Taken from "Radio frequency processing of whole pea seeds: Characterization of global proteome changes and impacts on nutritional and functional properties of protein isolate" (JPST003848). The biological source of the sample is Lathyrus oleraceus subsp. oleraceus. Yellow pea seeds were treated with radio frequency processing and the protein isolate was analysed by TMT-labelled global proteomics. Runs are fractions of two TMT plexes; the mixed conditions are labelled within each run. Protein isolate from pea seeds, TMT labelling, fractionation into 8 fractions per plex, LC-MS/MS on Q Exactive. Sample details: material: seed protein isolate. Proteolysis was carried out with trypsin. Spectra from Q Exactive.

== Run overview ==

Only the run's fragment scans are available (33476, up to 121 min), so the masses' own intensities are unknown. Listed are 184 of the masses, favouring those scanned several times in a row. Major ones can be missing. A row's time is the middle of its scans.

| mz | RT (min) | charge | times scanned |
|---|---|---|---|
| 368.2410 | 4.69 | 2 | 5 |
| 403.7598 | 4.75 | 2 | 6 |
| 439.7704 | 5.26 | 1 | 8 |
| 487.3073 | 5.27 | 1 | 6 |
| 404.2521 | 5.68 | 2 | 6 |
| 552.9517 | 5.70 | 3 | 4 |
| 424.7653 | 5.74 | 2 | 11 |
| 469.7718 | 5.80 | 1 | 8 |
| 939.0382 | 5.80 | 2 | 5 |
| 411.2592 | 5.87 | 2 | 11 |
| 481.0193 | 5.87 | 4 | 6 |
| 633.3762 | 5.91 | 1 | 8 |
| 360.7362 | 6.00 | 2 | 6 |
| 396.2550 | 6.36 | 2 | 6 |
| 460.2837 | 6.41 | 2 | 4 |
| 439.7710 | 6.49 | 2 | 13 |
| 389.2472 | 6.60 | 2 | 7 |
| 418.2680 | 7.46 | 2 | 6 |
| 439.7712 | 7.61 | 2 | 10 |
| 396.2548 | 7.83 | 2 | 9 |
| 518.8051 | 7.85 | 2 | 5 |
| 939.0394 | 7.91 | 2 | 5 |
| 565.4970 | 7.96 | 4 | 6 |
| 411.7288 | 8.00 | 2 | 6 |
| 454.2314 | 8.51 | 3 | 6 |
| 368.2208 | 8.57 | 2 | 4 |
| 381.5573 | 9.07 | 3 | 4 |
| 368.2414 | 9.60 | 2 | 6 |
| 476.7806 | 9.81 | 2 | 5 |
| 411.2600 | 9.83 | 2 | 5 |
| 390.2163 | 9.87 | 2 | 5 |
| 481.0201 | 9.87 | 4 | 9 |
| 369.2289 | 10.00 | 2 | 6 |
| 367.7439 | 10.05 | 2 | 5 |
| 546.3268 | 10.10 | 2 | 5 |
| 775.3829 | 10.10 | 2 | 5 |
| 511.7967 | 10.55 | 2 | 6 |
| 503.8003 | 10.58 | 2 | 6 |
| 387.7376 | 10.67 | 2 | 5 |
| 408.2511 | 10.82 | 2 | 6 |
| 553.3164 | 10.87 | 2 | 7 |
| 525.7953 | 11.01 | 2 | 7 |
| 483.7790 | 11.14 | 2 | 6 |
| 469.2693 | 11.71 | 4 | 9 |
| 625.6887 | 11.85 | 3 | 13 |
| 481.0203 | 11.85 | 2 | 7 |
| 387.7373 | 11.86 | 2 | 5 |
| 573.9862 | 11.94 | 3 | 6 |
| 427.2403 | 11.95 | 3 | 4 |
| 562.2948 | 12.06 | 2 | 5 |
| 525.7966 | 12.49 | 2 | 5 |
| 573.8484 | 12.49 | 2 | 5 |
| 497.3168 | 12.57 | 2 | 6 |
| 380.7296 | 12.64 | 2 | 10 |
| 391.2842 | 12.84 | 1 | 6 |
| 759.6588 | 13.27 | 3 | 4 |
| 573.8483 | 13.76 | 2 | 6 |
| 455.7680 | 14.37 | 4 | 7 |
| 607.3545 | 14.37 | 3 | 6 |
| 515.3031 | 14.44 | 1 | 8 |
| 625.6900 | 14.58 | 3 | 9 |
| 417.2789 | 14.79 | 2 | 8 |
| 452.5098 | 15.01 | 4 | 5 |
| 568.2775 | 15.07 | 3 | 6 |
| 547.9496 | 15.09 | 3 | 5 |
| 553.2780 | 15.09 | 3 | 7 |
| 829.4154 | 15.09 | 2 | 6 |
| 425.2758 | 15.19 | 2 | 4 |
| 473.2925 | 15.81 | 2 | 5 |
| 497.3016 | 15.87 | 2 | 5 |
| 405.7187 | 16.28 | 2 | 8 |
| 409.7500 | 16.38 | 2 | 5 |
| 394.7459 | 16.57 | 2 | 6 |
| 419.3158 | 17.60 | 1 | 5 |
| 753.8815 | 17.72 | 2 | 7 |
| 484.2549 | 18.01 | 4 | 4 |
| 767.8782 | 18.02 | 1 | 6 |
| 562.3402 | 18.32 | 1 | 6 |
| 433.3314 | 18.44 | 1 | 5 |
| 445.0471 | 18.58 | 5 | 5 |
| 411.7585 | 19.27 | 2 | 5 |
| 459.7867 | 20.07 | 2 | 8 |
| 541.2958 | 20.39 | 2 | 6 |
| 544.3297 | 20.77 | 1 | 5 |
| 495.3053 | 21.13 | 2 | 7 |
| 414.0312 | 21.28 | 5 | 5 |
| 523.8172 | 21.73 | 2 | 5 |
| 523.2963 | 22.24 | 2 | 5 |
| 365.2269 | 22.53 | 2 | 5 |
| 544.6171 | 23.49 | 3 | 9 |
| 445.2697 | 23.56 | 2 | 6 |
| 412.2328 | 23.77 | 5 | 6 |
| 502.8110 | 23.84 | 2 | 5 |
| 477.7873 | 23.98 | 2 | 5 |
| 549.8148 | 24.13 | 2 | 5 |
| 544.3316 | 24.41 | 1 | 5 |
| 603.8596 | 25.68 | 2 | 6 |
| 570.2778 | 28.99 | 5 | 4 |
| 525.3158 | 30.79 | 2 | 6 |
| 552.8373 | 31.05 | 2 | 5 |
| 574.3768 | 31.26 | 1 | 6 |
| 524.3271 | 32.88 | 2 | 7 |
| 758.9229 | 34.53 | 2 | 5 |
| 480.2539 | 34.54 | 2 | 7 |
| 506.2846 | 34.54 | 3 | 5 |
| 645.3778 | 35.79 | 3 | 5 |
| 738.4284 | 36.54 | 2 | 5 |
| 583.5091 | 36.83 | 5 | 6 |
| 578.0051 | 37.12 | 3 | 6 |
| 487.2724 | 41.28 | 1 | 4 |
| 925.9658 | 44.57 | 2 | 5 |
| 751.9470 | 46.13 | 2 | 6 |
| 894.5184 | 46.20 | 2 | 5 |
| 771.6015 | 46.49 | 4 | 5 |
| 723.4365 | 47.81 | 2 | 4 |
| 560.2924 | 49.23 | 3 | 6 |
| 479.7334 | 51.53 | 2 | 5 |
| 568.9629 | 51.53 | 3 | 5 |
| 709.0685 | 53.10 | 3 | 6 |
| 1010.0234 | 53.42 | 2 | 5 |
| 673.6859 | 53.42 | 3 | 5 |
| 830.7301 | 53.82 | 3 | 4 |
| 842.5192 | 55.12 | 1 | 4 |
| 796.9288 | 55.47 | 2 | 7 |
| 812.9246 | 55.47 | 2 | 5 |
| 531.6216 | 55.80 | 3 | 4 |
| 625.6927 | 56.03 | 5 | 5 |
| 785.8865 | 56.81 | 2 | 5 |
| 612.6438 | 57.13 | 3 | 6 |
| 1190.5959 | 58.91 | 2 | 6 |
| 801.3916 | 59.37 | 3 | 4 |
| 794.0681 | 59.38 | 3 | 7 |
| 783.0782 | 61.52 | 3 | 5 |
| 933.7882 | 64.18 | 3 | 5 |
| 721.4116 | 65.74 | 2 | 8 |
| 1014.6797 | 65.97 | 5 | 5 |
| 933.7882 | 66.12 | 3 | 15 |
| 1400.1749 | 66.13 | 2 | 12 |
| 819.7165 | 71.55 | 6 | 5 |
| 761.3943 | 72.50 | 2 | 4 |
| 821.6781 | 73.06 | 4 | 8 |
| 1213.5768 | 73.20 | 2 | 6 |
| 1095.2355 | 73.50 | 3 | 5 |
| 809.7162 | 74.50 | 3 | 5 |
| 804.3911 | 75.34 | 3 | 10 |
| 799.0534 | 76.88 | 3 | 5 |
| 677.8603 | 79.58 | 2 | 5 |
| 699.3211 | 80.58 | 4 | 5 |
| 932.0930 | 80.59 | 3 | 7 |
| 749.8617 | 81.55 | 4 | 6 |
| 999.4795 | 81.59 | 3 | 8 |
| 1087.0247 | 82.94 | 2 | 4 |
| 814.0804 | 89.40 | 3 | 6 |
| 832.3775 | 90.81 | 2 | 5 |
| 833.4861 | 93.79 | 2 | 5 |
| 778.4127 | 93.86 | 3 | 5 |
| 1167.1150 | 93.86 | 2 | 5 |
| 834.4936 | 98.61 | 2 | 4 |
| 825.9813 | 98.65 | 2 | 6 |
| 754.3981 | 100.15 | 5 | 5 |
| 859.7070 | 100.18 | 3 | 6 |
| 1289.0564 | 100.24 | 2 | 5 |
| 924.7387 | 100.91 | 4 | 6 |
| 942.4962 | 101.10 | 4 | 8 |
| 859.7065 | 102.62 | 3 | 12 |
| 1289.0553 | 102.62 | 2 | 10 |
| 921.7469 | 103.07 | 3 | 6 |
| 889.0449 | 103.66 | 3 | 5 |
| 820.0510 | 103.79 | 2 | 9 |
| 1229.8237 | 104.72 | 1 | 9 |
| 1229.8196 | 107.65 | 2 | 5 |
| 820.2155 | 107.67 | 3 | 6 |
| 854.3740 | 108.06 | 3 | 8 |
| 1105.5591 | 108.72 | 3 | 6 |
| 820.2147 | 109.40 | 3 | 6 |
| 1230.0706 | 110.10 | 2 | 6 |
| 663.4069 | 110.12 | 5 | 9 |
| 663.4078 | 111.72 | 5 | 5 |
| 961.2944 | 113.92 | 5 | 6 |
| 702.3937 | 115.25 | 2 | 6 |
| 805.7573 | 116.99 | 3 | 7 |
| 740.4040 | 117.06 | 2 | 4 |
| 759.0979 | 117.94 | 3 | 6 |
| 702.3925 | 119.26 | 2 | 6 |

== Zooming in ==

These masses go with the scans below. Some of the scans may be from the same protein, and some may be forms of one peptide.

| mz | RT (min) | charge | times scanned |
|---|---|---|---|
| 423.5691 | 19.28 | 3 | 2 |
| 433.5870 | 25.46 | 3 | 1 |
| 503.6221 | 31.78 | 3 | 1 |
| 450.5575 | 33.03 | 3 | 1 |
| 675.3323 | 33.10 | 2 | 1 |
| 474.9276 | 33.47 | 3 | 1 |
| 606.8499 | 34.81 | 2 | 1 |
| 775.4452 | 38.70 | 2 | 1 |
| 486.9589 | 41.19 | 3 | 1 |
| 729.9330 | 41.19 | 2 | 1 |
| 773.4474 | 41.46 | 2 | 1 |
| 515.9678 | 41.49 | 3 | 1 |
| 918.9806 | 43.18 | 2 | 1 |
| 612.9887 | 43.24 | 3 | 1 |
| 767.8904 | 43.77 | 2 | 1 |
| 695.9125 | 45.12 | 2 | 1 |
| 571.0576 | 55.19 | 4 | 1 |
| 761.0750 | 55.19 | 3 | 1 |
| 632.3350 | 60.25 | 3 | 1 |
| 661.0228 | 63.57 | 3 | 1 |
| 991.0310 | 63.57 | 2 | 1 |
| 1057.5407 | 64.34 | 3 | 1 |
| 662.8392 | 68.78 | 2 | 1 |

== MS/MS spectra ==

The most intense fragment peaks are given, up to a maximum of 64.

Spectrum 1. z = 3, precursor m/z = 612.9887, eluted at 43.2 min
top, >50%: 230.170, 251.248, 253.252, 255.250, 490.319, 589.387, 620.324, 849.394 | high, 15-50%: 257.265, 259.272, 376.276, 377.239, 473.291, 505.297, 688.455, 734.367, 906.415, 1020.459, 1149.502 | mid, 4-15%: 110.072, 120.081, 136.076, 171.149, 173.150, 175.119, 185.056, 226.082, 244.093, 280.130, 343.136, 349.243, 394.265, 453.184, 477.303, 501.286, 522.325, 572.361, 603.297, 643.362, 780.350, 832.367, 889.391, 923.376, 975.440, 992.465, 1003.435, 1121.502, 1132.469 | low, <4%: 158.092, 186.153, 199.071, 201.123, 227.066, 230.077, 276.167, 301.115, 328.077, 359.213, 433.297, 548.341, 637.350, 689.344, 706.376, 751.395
Best match: (+229.16)-FQDNDGNEVVNK(+229.16)
Confidence: 0.99
Lower-ranked matches: none
From: CAF17 C-terminal domain-containing protein (KIW84_012080, A0A9D5GW63)
Matched peaks:
490.319 y2
589.387 y3
230.170 whole tag
620.324 b3
849.394 b5
377.239 b1
376.276 y1
505.297 b2
1149.502 b8
1020.459 b7
906.415 b6
734.367 b4
688.455 y4
473.291 y2-NH3
1121.502 a8
349.243 a1
992.465 a7
1132.469 b8-NH3
477.303 a2
832.367 b5-NH3
1003.435 b7-NH3
120.081 F immonium
244.093 int. QD
603.297 b3-NH3
889.391 b6-NH3
572.361 y3-NH3
301.115 int. GNE
706.376 a4
230.077 int. DN

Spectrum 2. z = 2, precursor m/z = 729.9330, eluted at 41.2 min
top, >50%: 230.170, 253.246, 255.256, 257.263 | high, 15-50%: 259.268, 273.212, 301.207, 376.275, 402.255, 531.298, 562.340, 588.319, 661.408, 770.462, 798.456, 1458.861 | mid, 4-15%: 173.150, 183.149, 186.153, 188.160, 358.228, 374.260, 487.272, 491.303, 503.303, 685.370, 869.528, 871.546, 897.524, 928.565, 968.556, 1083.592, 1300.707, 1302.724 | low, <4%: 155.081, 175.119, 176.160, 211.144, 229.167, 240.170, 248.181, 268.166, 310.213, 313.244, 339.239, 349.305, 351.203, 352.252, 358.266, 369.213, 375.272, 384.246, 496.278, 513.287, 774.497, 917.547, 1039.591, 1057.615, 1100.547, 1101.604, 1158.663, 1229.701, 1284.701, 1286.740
Best match: (+229.16)-ATEGPIVADK(+229.16)
Confidence: 0.99
Lower-ranked matches: none
From: Proteasome subunit beta (KIW84_035184, A0A9D5B5E5)
Matched peaks:
230.170 whole tag
376.275 y1
1458.861 precursor
531.298 b3
301.207 b1
770.462 a6
588.319 b4
798.456 b6
562.340 y3
402.255 b2
661.408 y4
273.212 a1
503.303 a3
1083.592 b9
897.524 b7
928.565 y7
491.303 y2
871.546 y6
685.370 b5
869.528 a7
374.260 a2
968.556 b8
268.166 int. GPI
1057.615 y8
513.287 b3-H2O
1158.663 y9
774.497 y5
496.278 int. PIVAD
1039.591 y8-H2O
310.213 int. PIV
384.246 b2-H2O
358.266 y1-H2O

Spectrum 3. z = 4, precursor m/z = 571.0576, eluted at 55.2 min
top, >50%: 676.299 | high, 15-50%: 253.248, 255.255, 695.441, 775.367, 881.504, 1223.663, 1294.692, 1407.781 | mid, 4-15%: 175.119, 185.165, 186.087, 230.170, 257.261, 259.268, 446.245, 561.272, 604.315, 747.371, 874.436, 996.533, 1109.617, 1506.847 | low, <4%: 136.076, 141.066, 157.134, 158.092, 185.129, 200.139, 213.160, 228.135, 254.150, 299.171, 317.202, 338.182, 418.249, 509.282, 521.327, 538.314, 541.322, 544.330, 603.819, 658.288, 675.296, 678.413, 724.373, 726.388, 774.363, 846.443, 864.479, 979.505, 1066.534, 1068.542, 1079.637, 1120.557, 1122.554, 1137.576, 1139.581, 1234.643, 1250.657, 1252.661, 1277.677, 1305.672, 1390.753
Best match: (+229.16)-SEDDVVIANLDADK(+229.16)YR
Confidence: 0.99
Lower-ranked matches: none
From: protein disulfide-isomerase (KIW84_064444, A0A9D4WBQ9)
Matched peaks:
676.299 b4
775.367 b5
1294.692 y9
695.441 y3
881.504 y5
1407.781 y10
1223.663 y8
874.436 b6
561.272 b3
230.170 whole tag
996.533 y6
175.119 y1
1109.617 y7
185.165 int. VI-CO
747.371 a5
446.245 b2
1506.847 y11
186.087 int. AN
979.505 y6-NH3
1277.677 y9-NH3
157.134 int. IA-CO
200.139 int. NL-CO
317.202 b1
299.171 int. IAN
846.443 a6
185.129 int. IA
658.288 b4-H2O
603.819 y8-NH3^2+
158.092 y1-NH3
864.479 y5-NH3
228.135 int. NL
338.182 y2
136.076 Y immonium
678.413 y3-NH3
213.160 int. VI
1390.753 y10-NH3
544.330 int. ADK(+229.16)
521.327 int. K(+229.16)Y
418.249 a2

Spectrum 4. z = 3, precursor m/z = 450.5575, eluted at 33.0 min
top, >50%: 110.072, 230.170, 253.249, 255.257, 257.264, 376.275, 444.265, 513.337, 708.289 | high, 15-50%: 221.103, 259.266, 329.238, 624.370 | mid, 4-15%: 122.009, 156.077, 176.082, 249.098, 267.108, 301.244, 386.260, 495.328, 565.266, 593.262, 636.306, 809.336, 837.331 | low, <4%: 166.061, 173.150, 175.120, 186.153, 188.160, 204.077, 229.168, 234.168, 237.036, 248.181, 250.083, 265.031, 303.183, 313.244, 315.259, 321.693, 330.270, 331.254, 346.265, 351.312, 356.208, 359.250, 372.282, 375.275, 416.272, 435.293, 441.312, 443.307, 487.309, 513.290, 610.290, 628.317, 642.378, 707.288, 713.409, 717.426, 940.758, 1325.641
Best match: [+229.1629]-VDC[+45.9877]DEHK[+229.1629]
Confidence: 0.90
Lower-ranked matches: none
From: protein disulfide-isomerase (KIW84_064444, A0A9D4WBQ9)
Matched peaks:
376.275 y1
110.072 H immonium
708.289 b4
230.170 whole tag
513.337 y2
444.265 b2
329.238 b1
624.370 y3-H2O
301.244 a1
809.336 a5
837.331 b5
249.098 int. EH-H2O
593.262 b3
267.108 int. EH
565.266 a3
359.250 y1-NH3
237.036 int. DC[+45.9877]-CO
265.031 int. DC[+45.9877]
416.272 a2
642.378 y3
321.693 y3^2+

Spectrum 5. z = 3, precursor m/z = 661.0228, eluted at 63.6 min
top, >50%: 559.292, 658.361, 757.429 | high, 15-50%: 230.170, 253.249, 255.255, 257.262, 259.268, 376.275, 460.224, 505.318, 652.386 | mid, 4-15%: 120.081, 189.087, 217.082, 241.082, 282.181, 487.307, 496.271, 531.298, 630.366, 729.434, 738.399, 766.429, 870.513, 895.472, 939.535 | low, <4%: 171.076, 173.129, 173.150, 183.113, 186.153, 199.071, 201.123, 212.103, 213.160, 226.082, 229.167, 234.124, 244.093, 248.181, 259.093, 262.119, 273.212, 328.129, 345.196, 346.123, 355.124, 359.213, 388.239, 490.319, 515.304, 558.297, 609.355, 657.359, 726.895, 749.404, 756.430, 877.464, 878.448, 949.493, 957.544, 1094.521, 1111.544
Best match: (+229.16)-DDVVVLSEENFEK(+229.16)
Confidence: 0.99
Lower-ranked matches: none
From: protein disulfide-isomerase (KIW84_064444, A0A9D4WBQ9)
Matched peaks:
658.361 b4
757.429 b5
559.292 b3
460.224 b2
376.275 y1
505.318 y2
230.170 whole tag
652.386 y3
630.366 a4
766.429 y4
120.081 F immonium
870.513 b6
939.535 b7-H2O
217.082 int. SE
729.434 a5
487.307 y2-H2O
531.298 a3
241.082 int. EE-H2O
189.087 int. SE-CO
895.472 y5
878.448 y5-NH3
345.196 b1
226.082 int. EN-H2O
183.113 int. LS-H2O
199.071 int. SE-H2O
244.093 int. EN
1111.544 y7
259.093 int. EE
749.404 y4-NH3
234.124 int. NF-CO
201.123 int. LS
877.464 y5-H2O
346.123 int. SEE
1094.521 y7-NH3
262.119 int. NF
213.160 int. VL
957.544 b7
173.129 int. LS-CO

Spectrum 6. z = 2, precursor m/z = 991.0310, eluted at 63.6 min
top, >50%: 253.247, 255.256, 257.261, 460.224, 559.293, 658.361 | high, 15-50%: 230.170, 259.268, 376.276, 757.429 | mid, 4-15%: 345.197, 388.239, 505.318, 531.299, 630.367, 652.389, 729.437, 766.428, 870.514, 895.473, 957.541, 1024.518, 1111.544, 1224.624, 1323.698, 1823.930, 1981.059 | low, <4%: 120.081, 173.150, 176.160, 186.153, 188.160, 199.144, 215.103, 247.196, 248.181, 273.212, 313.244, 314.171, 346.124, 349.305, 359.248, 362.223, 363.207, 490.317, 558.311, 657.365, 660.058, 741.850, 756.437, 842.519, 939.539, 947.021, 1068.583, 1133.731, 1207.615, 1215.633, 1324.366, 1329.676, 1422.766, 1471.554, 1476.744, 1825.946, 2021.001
Same neutral mass as scan 5, in a different charge state and at about the same time. The peaks in common include that scan's b6, b7, y1, y2, y3, y4, y5 and y7.
Best match: (+229.16)-DDVVVLSEENFEK(+229.16)
Confidence: 0.99
Lower-ranked matches: none
From: protein disulfide-isomerase (KIW84_064444, A0A9D4WBQ9)
Matched peaks:
460.224 b2
658.361 b4
559.293 b3
230.170 whole tag
757.429 b5
376.276 y1
345.197 b1
505.318 y2
630.367 a4
870.514 b6
1111.544 y7
1224.624 y8
652.389 y3
766.428 y4
729.437 a5
1323.698 y9
531.299 a3
1981.059 precursor
1024.518 y6
895.473 y5
957.541 b7
939.539 b7-H2O
1215.633 b9
1476.744 b11
1329.676 b10
1207.615 y8-NH3
1422.766 y10
1068.583 b8-H2O
842.519 a6
120.081 F immonium
215.103 int. DV
314.171 int. DVV
199.144 int. VV
359.248 y1-NH3
346.124 int. SEE

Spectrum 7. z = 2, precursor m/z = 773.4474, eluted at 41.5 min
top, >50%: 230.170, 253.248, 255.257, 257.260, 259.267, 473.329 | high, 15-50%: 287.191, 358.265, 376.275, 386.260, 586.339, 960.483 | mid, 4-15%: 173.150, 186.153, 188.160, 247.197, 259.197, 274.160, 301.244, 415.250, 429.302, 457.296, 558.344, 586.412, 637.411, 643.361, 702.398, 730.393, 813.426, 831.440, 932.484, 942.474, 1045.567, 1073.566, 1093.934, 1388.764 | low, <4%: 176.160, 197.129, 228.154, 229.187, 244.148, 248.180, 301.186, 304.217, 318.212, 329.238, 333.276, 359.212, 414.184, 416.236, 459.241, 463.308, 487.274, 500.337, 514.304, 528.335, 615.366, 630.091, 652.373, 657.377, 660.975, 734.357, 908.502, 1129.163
Best match: (+229.16)-GVAEGSTEIPK(+229.16)
Confidence: 0.99
Lower-ranked matches: none
From: a variant or close relative of CAF17 C-terminal domain-containing protein (KIW84_012080, A0A9D5GW63)
Matched peaks:
473.329 y2
230.170 whole tag
960.483 b8
287.191 b1
386.260 b2
586.339 b4
376.275 y1
358.265 a2
1073.566 b9
457.296 b3
932.484 a8
730.393 b6
831.440 b7
643.361 b5
942.474 b8-H2O
259.197 a1
558.344 a4
813.426 b7-H2O
586.412 y3
1045.567 a9
429.302 a3
702.398 a6
615.366 a5

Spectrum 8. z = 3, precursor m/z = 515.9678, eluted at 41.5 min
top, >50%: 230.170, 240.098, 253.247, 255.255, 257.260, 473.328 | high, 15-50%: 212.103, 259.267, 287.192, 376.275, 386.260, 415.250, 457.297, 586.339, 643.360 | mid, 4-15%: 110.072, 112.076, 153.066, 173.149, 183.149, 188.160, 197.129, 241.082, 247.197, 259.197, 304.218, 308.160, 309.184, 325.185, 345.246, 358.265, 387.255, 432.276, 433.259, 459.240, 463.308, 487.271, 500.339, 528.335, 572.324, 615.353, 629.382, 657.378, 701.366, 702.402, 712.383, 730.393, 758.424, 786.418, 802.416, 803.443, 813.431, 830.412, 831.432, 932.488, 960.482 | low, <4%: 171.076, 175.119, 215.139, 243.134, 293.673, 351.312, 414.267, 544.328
Same neutral mass as scan 7, in a different charge state and at about the same time. Shared peaks include that scan's b2, b3, b4, b5, b6, b8, y1 and y2.
Best match: (+229.16)-GVAEGSTEIPK(+229.16)
Confidence: 0.99
Lower-ranked matches: none
From: a variant or close relative of CAF17 C-terminal domain-containing protein (KIW84_012080, A0A9D5GW63)
Matched peaks:
473.328 y2
230.170 whole tag
376.275 y1
457.297 b3
586.339 b4
386.260 b2
287.192 b1
643.360 b5
730.393 b6
813.431 b7-H2O
960.482 b8
712.383 b6-H2O
702.402 a6
358.265 a2
932.488 a8
259.197 a1

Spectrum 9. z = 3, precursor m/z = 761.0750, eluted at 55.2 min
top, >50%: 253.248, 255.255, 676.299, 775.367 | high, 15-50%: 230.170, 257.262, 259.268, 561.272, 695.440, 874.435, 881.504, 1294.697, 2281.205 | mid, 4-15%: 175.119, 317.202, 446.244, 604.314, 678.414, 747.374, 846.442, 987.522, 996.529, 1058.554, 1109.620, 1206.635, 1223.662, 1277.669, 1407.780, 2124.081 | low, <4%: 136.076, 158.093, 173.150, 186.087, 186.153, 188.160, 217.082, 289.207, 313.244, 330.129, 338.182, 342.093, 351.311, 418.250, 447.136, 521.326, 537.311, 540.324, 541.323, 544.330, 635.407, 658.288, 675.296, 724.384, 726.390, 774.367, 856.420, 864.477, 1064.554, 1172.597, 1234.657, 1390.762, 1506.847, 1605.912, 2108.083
The same neutral mass as scan 3, in a different charge state and at about the same time. Shared peaks include scan 3's y3, y5, y6, y7, y8, y9, y10 and y11.
Best match: (+229.16)-SEDDVVIANLDADK(+229.16)YR
Confidence: 0.99
Lower-ranked matches: none
From: protein disulfide-isomerase (KIW84_064444, A0A9D4WBQ9)
Matched peaks:
676.299 b4
775.367 b5
874.435 b6
695.440 y3
881.504 y5
230.170 whole tag
1294.697 y9
561.272 b3
2281.205 precursor
175.119 y1
1407.780 y10
996.529 y6
446.244 b2
1223.662 y8
987.522 b7
846.442 a6
1058.554 b8
747.374 a5
317.202 b1
1277.669 y9-NH3
1109.620 y7
678.414 y3-NH3
1206.635 y8-NH3
289.207 a1
521.326 int. K(+229.16)Y
418.250 a2
864.477 y5-NH3
1172.597 b9
158.093 y1-NH3
856.420 b6-H2O
544.330 int. ADK(+229.16)
186.087 int. AN
658.288 b4-H2O
1605.912 y12
1390.762 y10-NH3
338.182 y2
136.076 Y immonium
1506.847 y11
330.129 int. DDV

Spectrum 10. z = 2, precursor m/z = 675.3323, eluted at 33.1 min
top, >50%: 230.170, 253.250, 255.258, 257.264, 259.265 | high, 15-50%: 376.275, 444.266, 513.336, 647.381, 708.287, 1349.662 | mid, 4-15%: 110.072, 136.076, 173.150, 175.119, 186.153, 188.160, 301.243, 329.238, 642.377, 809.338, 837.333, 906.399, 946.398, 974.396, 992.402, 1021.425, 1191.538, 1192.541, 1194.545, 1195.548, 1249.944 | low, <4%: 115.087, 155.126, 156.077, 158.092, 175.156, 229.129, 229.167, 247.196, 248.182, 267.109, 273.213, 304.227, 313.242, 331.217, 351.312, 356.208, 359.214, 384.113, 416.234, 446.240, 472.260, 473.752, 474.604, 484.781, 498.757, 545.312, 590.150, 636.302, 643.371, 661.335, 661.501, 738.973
The same neutral mass as scan 4, at another charge and at about the same time. The peaks in common include scan 4's b1, b2, b4, b5, y1, y2 and y3.
Best match: [+229.1629]-VDC[+45.9877]DEHK[+229.1629]
Confidence: 0.90
Lower-ranked matches: none
From: protein disulfide-isomerase (KIW84_064444, A0A9D4WBQ9)
Matched peaks:
230.170 whole tag
376.275 y1
708.287 b4
1349.662 precursor
444.266 b2
513.336 y2
301.243 a1
837.333 b5
642.377 y3
110.072 H immonium
329.238 b1
809.338 a5
906.399 y5
1021.425 y6
974.396 b6
946.398 a6

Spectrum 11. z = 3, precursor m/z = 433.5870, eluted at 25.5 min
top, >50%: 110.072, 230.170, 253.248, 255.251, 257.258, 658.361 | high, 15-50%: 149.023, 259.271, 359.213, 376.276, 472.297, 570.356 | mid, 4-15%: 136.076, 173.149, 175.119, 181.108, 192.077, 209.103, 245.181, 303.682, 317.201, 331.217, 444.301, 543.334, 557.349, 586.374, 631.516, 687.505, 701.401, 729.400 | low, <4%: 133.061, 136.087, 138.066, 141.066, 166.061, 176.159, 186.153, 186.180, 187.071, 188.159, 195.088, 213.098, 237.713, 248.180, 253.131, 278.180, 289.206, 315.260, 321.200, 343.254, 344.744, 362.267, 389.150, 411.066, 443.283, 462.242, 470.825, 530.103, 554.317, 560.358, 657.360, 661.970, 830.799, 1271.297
Best match: (+229.16)-ELADAHGK(+229.16)
Confidence: 0.85
Lower-ranked matches: something unlisted, 0.15
From: NADP-dependent oxidoreductase domain-containing protein (KIW84_053045, A0A9D4WP95)
Matched peaks:
658.361 b4
110.072 H immonium
230.170 whole tag
570.356 y3
359.213 b1
472.297 b2
376.276 y1
543.334 b3
729.400 b5
331.217 a1
209.103 int. AH
701.401 a5
181.108 int. AH-CO
444.301 a2
195.088 int. HG
321.200 y4^2+
462.242 b7^2+
187.071 int. AD

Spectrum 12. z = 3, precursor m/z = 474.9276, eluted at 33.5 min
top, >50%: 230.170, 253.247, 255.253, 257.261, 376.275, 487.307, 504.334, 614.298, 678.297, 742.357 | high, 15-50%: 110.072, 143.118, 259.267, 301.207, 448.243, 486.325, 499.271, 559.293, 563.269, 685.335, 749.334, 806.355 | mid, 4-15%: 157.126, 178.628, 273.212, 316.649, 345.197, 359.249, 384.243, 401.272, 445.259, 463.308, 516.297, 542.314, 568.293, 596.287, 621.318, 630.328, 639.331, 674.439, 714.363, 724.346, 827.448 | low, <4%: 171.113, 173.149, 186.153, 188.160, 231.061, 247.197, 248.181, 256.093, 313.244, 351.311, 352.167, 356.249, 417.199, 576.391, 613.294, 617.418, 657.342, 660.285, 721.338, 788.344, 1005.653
Best match: (+229.16)-AM(+15.99)DDAGLQK(+229.16)
Confidence: 0.99
Lower-ranked matches: none
From: Luminal-binding protein 4 (KIW84_070671, A0A9D4ZUR5)
Matched peaks:
376.275 y1
614.298 b4-CH4SO
504.334 y2
230.170 whole tag
487.307 y2-NH3
742.357 b6-CH4SO
678.297 b4
806.355 b6
448.243 b2
486.325 y2-H2O
563.269 b3
301.207 b1
499.271 b3-CH4SO
685.335 b5-CH4SO
749.334 b5
273.212 a1
674.439 y4
384.243 b2-CH4SO
359.249 y1-NH3
617.418 y3
788.344 b6-H2O
660.285 b4-H2O
721.338 a5

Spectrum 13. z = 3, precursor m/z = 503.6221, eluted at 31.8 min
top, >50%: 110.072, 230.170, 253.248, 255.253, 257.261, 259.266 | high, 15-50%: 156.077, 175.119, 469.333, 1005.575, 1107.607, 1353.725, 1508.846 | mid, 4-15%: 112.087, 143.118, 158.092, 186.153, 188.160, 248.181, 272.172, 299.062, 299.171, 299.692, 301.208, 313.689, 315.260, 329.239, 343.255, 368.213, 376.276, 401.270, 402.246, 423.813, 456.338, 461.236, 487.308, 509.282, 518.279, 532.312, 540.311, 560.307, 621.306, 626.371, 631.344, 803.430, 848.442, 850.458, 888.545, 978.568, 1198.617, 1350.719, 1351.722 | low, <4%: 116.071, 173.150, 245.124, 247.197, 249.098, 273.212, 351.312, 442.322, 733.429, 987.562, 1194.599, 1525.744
Best match: (+229.16)-FEDK(+229.16)EVQR
Confidence: 0.90
Lower-ranked matches: none
From: Luminal-binding protein 4 (KIW84_070671, A0A9D4ZUR5)
Matched peaks:
230.170 whole tag
175.119 y1
1107.607 b5
1508.846 precursor
888.545 y5
978.568 b4
621.306 b3
158.092 y1-NH3
402.246 y3
112.087 R-NH3 immonium

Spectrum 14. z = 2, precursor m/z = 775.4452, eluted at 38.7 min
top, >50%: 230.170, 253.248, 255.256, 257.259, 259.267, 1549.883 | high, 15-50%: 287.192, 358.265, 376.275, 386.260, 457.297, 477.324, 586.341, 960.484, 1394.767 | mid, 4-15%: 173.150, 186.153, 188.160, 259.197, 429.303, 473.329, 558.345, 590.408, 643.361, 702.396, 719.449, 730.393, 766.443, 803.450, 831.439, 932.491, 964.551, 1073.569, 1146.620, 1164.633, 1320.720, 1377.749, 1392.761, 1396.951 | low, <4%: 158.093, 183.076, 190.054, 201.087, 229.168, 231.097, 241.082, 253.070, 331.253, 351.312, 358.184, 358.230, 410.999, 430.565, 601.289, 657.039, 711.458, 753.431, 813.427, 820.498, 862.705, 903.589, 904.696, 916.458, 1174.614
Best match: (+229.16)-GVAEGSTEITK(+229.16)
Confidence: 0.99
Lower-ranked matches: none
From: CAF17 C-terminal domain-containing protein (KIW84_012080, A0A9D5GW63)
Matched peaks:
1549.883 precursor
230.170 whole tag
960.484 b8
386.260 b2
358.265 a2
376.275 y1
586.341 b4
477.324 y2
287.192 b1
457.297 b3
590.408 y3
964.551 y7
1164.633 y9
730.393 b6
1073.569 b9
558.345 a4
831.439 b7
643.361 b5
932.491 a8
259.197 a1
702.396 a6
429.303 a3
803.450 a7
766.443 precursor-H2O^2+
1146.620 y9-H2O
719.449 y4
820.498 y5
1174.614 b10
813.427 b7-H2O

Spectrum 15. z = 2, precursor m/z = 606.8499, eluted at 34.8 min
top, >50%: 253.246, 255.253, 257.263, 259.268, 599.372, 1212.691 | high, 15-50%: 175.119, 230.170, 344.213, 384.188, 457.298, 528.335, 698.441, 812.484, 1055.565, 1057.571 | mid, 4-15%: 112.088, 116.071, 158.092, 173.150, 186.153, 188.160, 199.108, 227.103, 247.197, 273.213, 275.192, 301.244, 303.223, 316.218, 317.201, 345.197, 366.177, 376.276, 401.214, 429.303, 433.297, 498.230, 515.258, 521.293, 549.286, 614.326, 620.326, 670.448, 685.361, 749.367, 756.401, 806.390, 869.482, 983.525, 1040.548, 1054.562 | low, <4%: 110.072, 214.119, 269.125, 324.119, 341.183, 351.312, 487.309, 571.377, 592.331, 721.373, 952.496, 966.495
Best match: (+229.16)-NLAAVNPER
Confidence: 0.99
Lower-ranked matches: none
From: Luminal-binding protein 4 (KIW84_070671, A0A9D4ZUR5)
Matched peaks:
599.372 b4
1212.691 precursor
230.170 whole tag
175.119 y1
528.335 b3
344.213 b1
384.188 y3-NH3
457.298 b2
698.441 b5
812.484 b6
401.214 y3
756.401 y7
498.230 y4-NH3
869.482 y8
429.303 a2
316.218 a1
158.092 y1-NH3
670.448 a5
685.361 y6
614.326 y5
112.088 R-NH3 immonium
515.258 y4
571.377 a4

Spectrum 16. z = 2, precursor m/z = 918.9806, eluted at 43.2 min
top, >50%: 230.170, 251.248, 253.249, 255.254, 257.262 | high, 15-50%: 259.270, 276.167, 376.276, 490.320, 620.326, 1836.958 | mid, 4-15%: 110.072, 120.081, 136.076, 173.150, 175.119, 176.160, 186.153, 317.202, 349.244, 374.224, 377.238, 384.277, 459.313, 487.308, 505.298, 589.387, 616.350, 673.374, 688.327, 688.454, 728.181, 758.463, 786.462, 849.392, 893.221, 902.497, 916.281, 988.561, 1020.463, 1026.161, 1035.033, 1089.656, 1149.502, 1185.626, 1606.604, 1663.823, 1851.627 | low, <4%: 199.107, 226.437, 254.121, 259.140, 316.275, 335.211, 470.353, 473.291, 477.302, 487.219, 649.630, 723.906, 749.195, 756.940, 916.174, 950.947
Same neutral mass as scan 1, at another charge and at about the same time. Shared peaks include scan 1's b3, b5, b7, b8, y1, y2, y3 and y4.
Best match: (+229.16)-FQDNDGNEVVNK(+229.16)
Confidence: 0.99
Lower-ranked matches: none
From: CAF17 C-terminal domain-containing protein (KIW84_012080, A0A9D5GW63)
Matched peaks:
230.170 whole tag
376.276 y1
620.326 b3
490.320 y2
1836.958 precursor
1149.502 b8
849.392 b5
349.244 a1
589.387 y3
377.238 b1
505.298 b2
1020.463 b7
988.561 y7
688.454 y4
120.081 F immonium
477.302 a2
473.291 y2-NH3

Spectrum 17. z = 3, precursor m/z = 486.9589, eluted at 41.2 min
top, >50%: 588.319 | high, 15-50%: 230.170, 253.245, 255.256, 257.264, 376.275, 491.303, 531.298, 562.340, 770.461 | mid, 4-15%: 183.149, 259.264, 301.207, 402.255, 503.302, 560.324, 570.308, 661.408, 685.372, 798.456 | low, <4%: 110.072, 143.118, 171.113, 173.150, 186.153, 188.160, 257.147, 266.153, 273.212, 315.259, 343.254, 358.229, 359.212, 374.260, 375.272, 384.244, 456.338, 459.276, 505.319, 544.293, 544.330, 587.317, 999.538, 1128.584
Same neutral mass as scan 2, at another charge and at about the same time. Recurring here: scan 2's b3, b4, b5, b6, y1, y2, y3 and y4.
Best match: (+229.16)-ATEGPIVADK(+229.16)
Confidence: 0.99
Lower-ranked matches: none
From: Proteasome subunit beta (KIW84_035184, A0A9D5B5E5)
Matched peaks:
588.319 b4
376.275 y1
562.340 y3
230.170 whole tag
770.461 a6
491.303 y2
531.298 b3
798.456 b6
661.408 y4
402.255 b2
301.207 b1
685.372 b5
570.308 b4-H2O
503.302 a3
560.324 a4
273.212 a1
374.260 a2
384.244 b2-H2O
143.118 int. VA-CO
171.113 int. VA
544.330 y3-H2O

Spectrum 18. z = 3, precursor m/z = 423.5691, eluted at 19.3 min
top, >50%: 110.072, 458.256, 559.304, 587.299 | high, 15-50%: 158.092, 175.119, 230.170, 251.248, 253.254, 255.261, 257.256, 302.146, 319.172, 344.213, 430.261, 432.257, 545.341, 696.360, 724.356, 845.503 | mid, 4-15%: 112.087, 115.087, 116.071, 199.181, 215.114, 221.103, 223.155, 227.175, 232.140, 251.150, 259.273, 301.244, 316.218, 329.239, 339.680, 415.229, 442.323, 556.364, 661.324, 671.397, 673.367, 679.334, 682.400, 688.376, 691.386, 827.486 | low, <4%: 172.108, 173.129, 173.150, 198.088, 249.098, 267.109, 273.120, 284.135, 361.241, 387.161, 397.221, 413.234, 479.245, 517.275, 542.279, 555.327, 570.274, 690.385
Best match: (+229.16)-NNEHLLSGR
Confidence: 0.99
Lower-ranked matches: none
From: Defensin-2 (P81930)
Matched peaks:
110.072 H immonium
587.299 b3
559.304 a3
458.256 b2
432.257 y4
545.341 y5
175.119 y1
344.213 b1
724.356 b4
158.092 y1-NH3
230.170 whole tag
696.360 a4
430.261 a2
319.172 y3
302.146 y3-NH3
215.114 y2-NH3
112.087 R-NH3 immonium
199.181 int. LL-CO
223.155 int. HL-CO
415.229 y4-NH3
682.400 y6
316.218 a1
251.150 int. HL
232.140 y2
227.175 int. LL
570.274 b3-NH3
397.221 y7-H2O^2+
249.098 int. EH-H2O
267.109 int. EH

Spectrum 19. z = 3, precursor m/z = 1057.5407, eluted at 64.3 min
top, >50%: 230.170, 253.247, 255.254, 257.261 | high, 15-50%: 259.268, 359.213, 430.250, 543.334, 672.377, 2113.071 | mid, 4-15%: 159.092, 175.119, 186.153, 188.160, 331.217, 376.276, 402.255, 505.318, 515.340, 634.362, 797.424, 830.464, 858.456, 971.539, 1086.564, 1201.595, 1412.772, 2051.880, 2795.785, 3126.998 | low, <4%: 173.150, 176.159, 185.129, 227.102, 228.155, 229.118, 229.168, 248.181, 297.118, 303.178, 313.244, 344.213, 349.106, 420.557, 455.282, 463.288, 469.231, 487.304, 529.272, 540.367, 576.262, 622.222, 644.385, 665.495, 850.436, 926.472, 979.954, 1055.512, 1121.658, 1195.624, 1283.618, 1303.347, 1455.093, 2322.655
Best match: (+229.16)-EALEWLDDNQSVEK(+229.16)EEYEEK(+229.16)
Confidence: 0.99
Lower-ranked matches: none
From: a variant or close relative of Luminal-binding protein 4 (KIW84_070671, A0A9D4ZUR5)
Matched peaks:
230.170 whole tag
672.377 b4
430.250 b2
359.213 b1
543.334 b3
376.276 y1
331.217 a1
858.456 b5
1412.772 y7
402.255 a2
505.318 y2
1086.564 b7
797.424 y4
830.464 a5
971.539 b6
159.092 W immonium
1201.595 b8
515.340 a3
634.362 y3
1055.512 y6
926.472 y5
644.385 a4
487.304 y2-H2O

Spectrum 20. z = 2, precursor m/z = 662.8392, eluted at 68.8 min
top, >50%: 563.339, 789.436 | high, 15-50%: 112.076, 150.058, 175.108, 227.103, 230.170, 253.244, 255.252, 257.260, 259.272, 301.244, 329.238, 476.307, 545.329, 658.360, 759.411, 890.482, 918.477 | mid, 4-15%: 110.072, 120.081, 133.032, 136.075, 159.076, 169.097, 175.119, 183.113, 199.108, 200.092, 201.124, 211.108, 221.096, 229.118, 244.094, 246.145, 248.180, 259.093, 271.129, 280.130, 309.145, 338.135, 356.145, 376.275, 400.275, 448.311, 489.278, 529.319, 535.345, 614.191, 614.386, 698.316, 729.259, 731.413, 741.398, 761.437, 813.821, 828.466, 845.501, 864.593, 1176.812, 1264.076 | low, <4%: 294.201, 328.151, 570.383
Best match: (+229.16)-VFSPEEVSAM
Confidence: 0.99
Lower-ranked matches: none
From: Luminal-binding protein 4 (KIW84_070671, A0A9D4ZUR5)
Matched peaks:
563.339 b3
789.436 b5
230.170 whole tag
918.477 b6
329.238 b1
476.307 b2
545.329 b3-H2O
150.058 y1
301.244 a1
890.482 a6
227.103 int. PE
761.437 a5
535.345 a3
211.108 int. EV-H2O
159.076 int. SA
120.081 F immonium
221.096 y2
448.311 a2
356.145 int. PEE
199.108 int. PE-CO
259.093 int. EE
201.124 int. EV-CO
338.135 int. PEE-H2O
229.118 int. EV

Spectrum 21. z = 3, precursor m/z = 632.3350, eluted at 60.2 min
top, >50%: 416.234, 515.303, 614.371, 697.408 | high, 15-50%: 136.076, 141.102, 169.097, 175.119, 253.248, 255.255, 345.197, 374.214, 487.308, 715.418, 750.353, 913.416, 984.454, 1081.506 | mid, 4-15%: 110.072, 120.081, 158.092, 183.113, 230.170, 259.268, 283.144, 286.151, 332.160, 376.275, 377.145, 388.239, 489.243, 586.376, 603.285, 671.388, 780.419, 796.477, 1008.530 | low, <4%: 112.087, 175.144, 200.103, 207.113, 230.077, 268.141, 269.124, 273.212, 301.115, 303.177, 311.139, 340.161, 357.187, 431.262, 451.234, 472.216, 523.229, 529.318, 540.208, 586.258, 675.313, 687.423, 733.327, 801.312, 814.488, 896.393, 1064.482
Best match: (+229.16)-DAVVTVPAYFNDAQR
Confidence: 0.99
Lower-ranked matches: none
From: Luminal-binding protein 4 (KIW84_070671, A0A9D4ZUR5)
Matched peaks:
515.303 b3
697.408 b5-H2O
416.234 b2
614.371 b4
1081.506 y9
715.418 b5
374.214 y3
169.097 int. PA
913.416 y7
141.102 int. PA-CO
984.454 y8
750.353 y6
345.197 b1
136.076 Y immonium
487.308 a3
175.119 y1
388.239 a2
603.285 y5
120.081 F immonium
230.170 whole tag
332.160 int. PAY
796.477 b6-H2O
586.376 a4
489.243 y4
283.144 int. YF-CO
286.151 y2-NH3
158.092 y1-NH3
377.145 int. FND
1064.482 y9-NH3
230.077 int. ND
687.423 a5
814.488 b6
733.327 y6-NH3
301.115 int. NDA
311.139 int. YF
586.258 y5-NH3
303.177 y2
200.103 int. AQ
896.393 y7-NH3
112.087 R-NH3 immonium
472.216 y4-NH3
357.187 y3-NH3
540.208 int. YFND

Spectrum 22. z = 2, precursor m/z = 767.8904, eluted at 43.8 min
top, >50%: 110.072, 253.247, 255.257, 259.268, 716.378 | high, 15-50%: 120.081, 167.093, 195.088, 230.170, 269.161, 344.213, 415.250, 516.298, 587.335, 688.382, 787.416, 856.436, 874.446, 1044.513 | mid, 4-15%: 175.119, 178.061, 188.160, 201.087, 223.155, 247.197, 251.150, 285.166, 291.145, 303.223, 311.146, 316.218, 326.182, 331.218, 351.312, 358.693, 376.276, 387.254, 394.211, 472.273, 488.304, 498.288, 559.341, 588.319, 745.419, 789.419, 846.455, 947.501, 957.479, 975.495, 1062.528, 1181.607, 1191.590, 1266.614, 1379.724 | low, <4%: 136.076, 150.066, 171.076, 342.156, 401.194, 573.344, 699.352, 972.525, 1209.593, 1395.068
Best match: (+229.16)-NATAEASTSFGHL
Confidence: 0.99
Lower-ranked matches: none
From: CUE domain-containing protein (KIW84_060836, A0A9D4W2E5)
Matched peaks:
110.072 H immonium
716.378 b5
787.416 b6
230.170 whole tag
269.161 y2
195.088 int. GH
587.335 b4
516.298 b3
874.446 b7
344.213 b1
167.093 int. GH-CO
415.250 b2
1044.513 b9-H2O
688.382 a5
120.081 F immonium
856.436 b7-H2O
1062.528 b9
957.479 b8-H2O
251.150 y2-H2O
387.254 a2
326.182 y3
975.495 b8
1191.590 b10-H2O
1266.614 b11
846.455 a7
316.218 a1
498.288 b3-H2O
947.501 a8
488.304 a3
559.341 a4
1181.607 a10
201.087 int. AE
342.156 int. FGH
699.352 b5-NH3
401.194 y8-H2O^2+
1209.593 b10

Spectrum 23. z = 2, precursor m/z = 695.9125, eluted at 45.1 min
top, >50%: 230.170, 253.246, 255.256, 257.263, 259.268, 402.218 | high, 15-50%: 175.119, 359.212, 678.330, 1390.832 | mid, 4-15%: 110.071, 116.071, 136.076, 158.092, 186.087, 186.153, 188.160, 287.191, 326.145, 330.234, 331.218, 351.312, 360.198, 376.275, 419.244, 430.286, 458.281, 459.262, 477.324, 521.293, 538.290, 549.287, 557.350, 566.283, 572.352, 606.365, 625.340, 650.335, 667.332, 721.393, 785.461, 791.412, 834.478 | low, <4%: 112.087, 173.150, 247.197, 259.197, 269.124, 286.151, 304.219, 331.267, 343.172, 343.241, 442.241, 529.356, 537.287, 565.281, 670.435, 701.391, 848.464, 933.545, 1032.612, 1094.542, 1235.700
Best match: (+229.16)-EVVLDETK(+229.16)
Confidence: 0.90
Lower-ranked matches: none
From: protein disulfide-isomerase (KIW84_064444, A0A9D4WBQ9)
Matched peaks:
230.170 whole tag
359.212 b1
458.281 b2
785.461 b5
557.350 b3
331.218 a1
376.275 y1
606.365 y3
834.478 y5
477.324 y2
430.286 a2
721.393 y4
933.545 y6
670.435 b4
1032.612 y7
529.356 a3

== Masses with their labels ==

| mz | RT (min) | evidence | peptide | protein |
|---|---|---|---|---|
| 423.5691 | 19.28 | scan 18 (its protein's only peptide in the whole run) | (+229.16)-NNEHLLSGR | Defensin-2 (P81930) (rests on one peptide) |
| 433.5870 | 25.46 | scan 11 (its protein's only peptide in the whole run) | (+229.16)-ELADAHGK(+229.16) | NADP-dependent oxidoreductase domain-containing protein (A0A9D4WP95) (rests on one peptide) |
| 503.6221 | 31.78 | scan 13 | (+229.16)-FEDK(+229.16)EVQR | Luminal-binding protein 4 (A0A9D4ZUR5) |
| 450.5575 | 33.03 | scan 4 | [+229.1629]-VDC[+45.9877]DEHK[+229.1629] | protein disulfide-isomerase (A0A9D4WBQ9) |
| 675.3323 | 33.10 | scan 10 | [+229.1629]-VDC[+45.9877]DEHK[+229.1629] | protein disulfide-isomerase (A0A9D4WBQ9) |
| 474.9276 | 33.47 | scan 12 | (+229.16)-AM(+15.99)DDAGLQK(+229.16) | Luminal-binding protein 4 (A0A9D4ZUR5) |
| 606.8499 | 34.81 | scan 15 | (+229.16)-NLAAVNPER | Luminal-binding protein 4 (A0A9D4ZUR5) |
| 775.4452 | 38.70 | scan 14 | (+229.16)-GVAEGSTEITK(+229.16) | CAF17 C-terminal domain-containing protein (A0A9D5GW63) |
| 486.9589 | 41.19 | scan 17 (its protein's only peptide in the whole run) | (+229.16)-ATEGPIVADK(+229.16) | Proteasome subunit beta (A0A9D5B5E5) (rests on one peptide) |
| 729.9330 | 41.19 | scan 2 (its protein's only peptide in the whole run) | (+229.16)-ATEGPIVADK(+229.16) | Proteasome subunit beta (A0A9D5B5E5) (rests on one peptide) |
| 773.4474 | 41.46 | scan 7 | (+229.16)-GVAEGSTEIPK(+229.16) | a variant or close relative of CAF17 C-terminal domain-containing protein (A0A9D5GW63) |
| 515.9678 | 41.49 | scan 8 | (+229.16)-GVAEGSTEIPK(+229.16) | a variant or close relative of CAF17 C-terminal domain-containing protein (A0A9D5GW63) |
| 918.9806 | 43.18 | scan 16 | (+229.16)-FQDNDGNEVVNK(+229.16) | CAF17 C-terminal domain-containing protein (A0A9D5GW63) |
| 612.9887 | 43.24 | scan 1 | (+229.16)-FQDNDGNEVVNK(+229.16) | CAF17 C-terminal domain-containing protein (A0A9D5GW63) |
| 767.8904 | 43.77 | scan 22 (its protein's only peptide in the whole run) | (+229.16)-NATAEASTSFGHL | CUE domain-containing protein (A0A9D4W2E5) (rests on one peptide) |
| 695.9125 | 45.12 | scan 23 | (+229.16)-EVVLDETK(+229.16) | protein disulfide-isomerase (A0A9D4WBQ9) |
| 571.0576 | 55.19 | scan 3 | (+229.16)-SEDDVVIANLDADK(+229.16)YR | protein disulfide-isomerase (A0A9D4WBQ9) |
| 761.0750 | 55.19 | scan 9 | (+229.16)-SEDDVVIANLDADK(+229.16)YR | protein disulfide-isomerase (A0A9D4WBQ9) |
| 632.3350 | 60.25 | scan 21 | (+229.16)-DAVVTVPAYFNDAQR | Luminal-binding protein 4 (A0A9D4ZUR5) |
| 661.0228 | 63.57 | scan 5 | (+229.16)-DDVVVLSEENFEK(+229.16) | protein disulfide-isomerase (A0A9D4WBQ9) |
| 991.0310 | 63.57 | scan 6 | (+229.16)-DDVVVLSEENFEK(+229.16) | protein disulfide-isomerase (A0A9D4WBQ9) |
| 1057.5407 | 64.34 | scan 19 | (+229.16)-EALEWLDDNQSVEK(+229.16)EEYEEK(+229.16) | a variant or close relative of Luminal-binding protein 4 (A0A9D4ZUR5) |
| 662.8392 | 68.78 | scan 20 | (+229.16)-VFSPEEVSAM | Luminal-binding protein 4 (A0A9D4ZUR5) |

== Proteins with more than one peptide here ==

- Scans 1, 7, 8, 14 and 16: 3 peptides of CAF17 C-terminal domain-containing protein (KIW84_012080, A0A9D5GW63) or of its close relatives.
- Scans 3, 4, 5, 6, 9, 10 and 23: 4 peptides of protein disulfide-isomerase (KIW84_064444, A0A9D4WBQ9). These scans cover residues 27-39, 84-90, 157-164 and 194-209 of its 362 residues.
- Scans 12, 13, 15, 19, 20 and 21: 6 peptides of Luminal-binding protein 4 (KIW84_070671, A0A9D4ZUR5) or of its close relatives.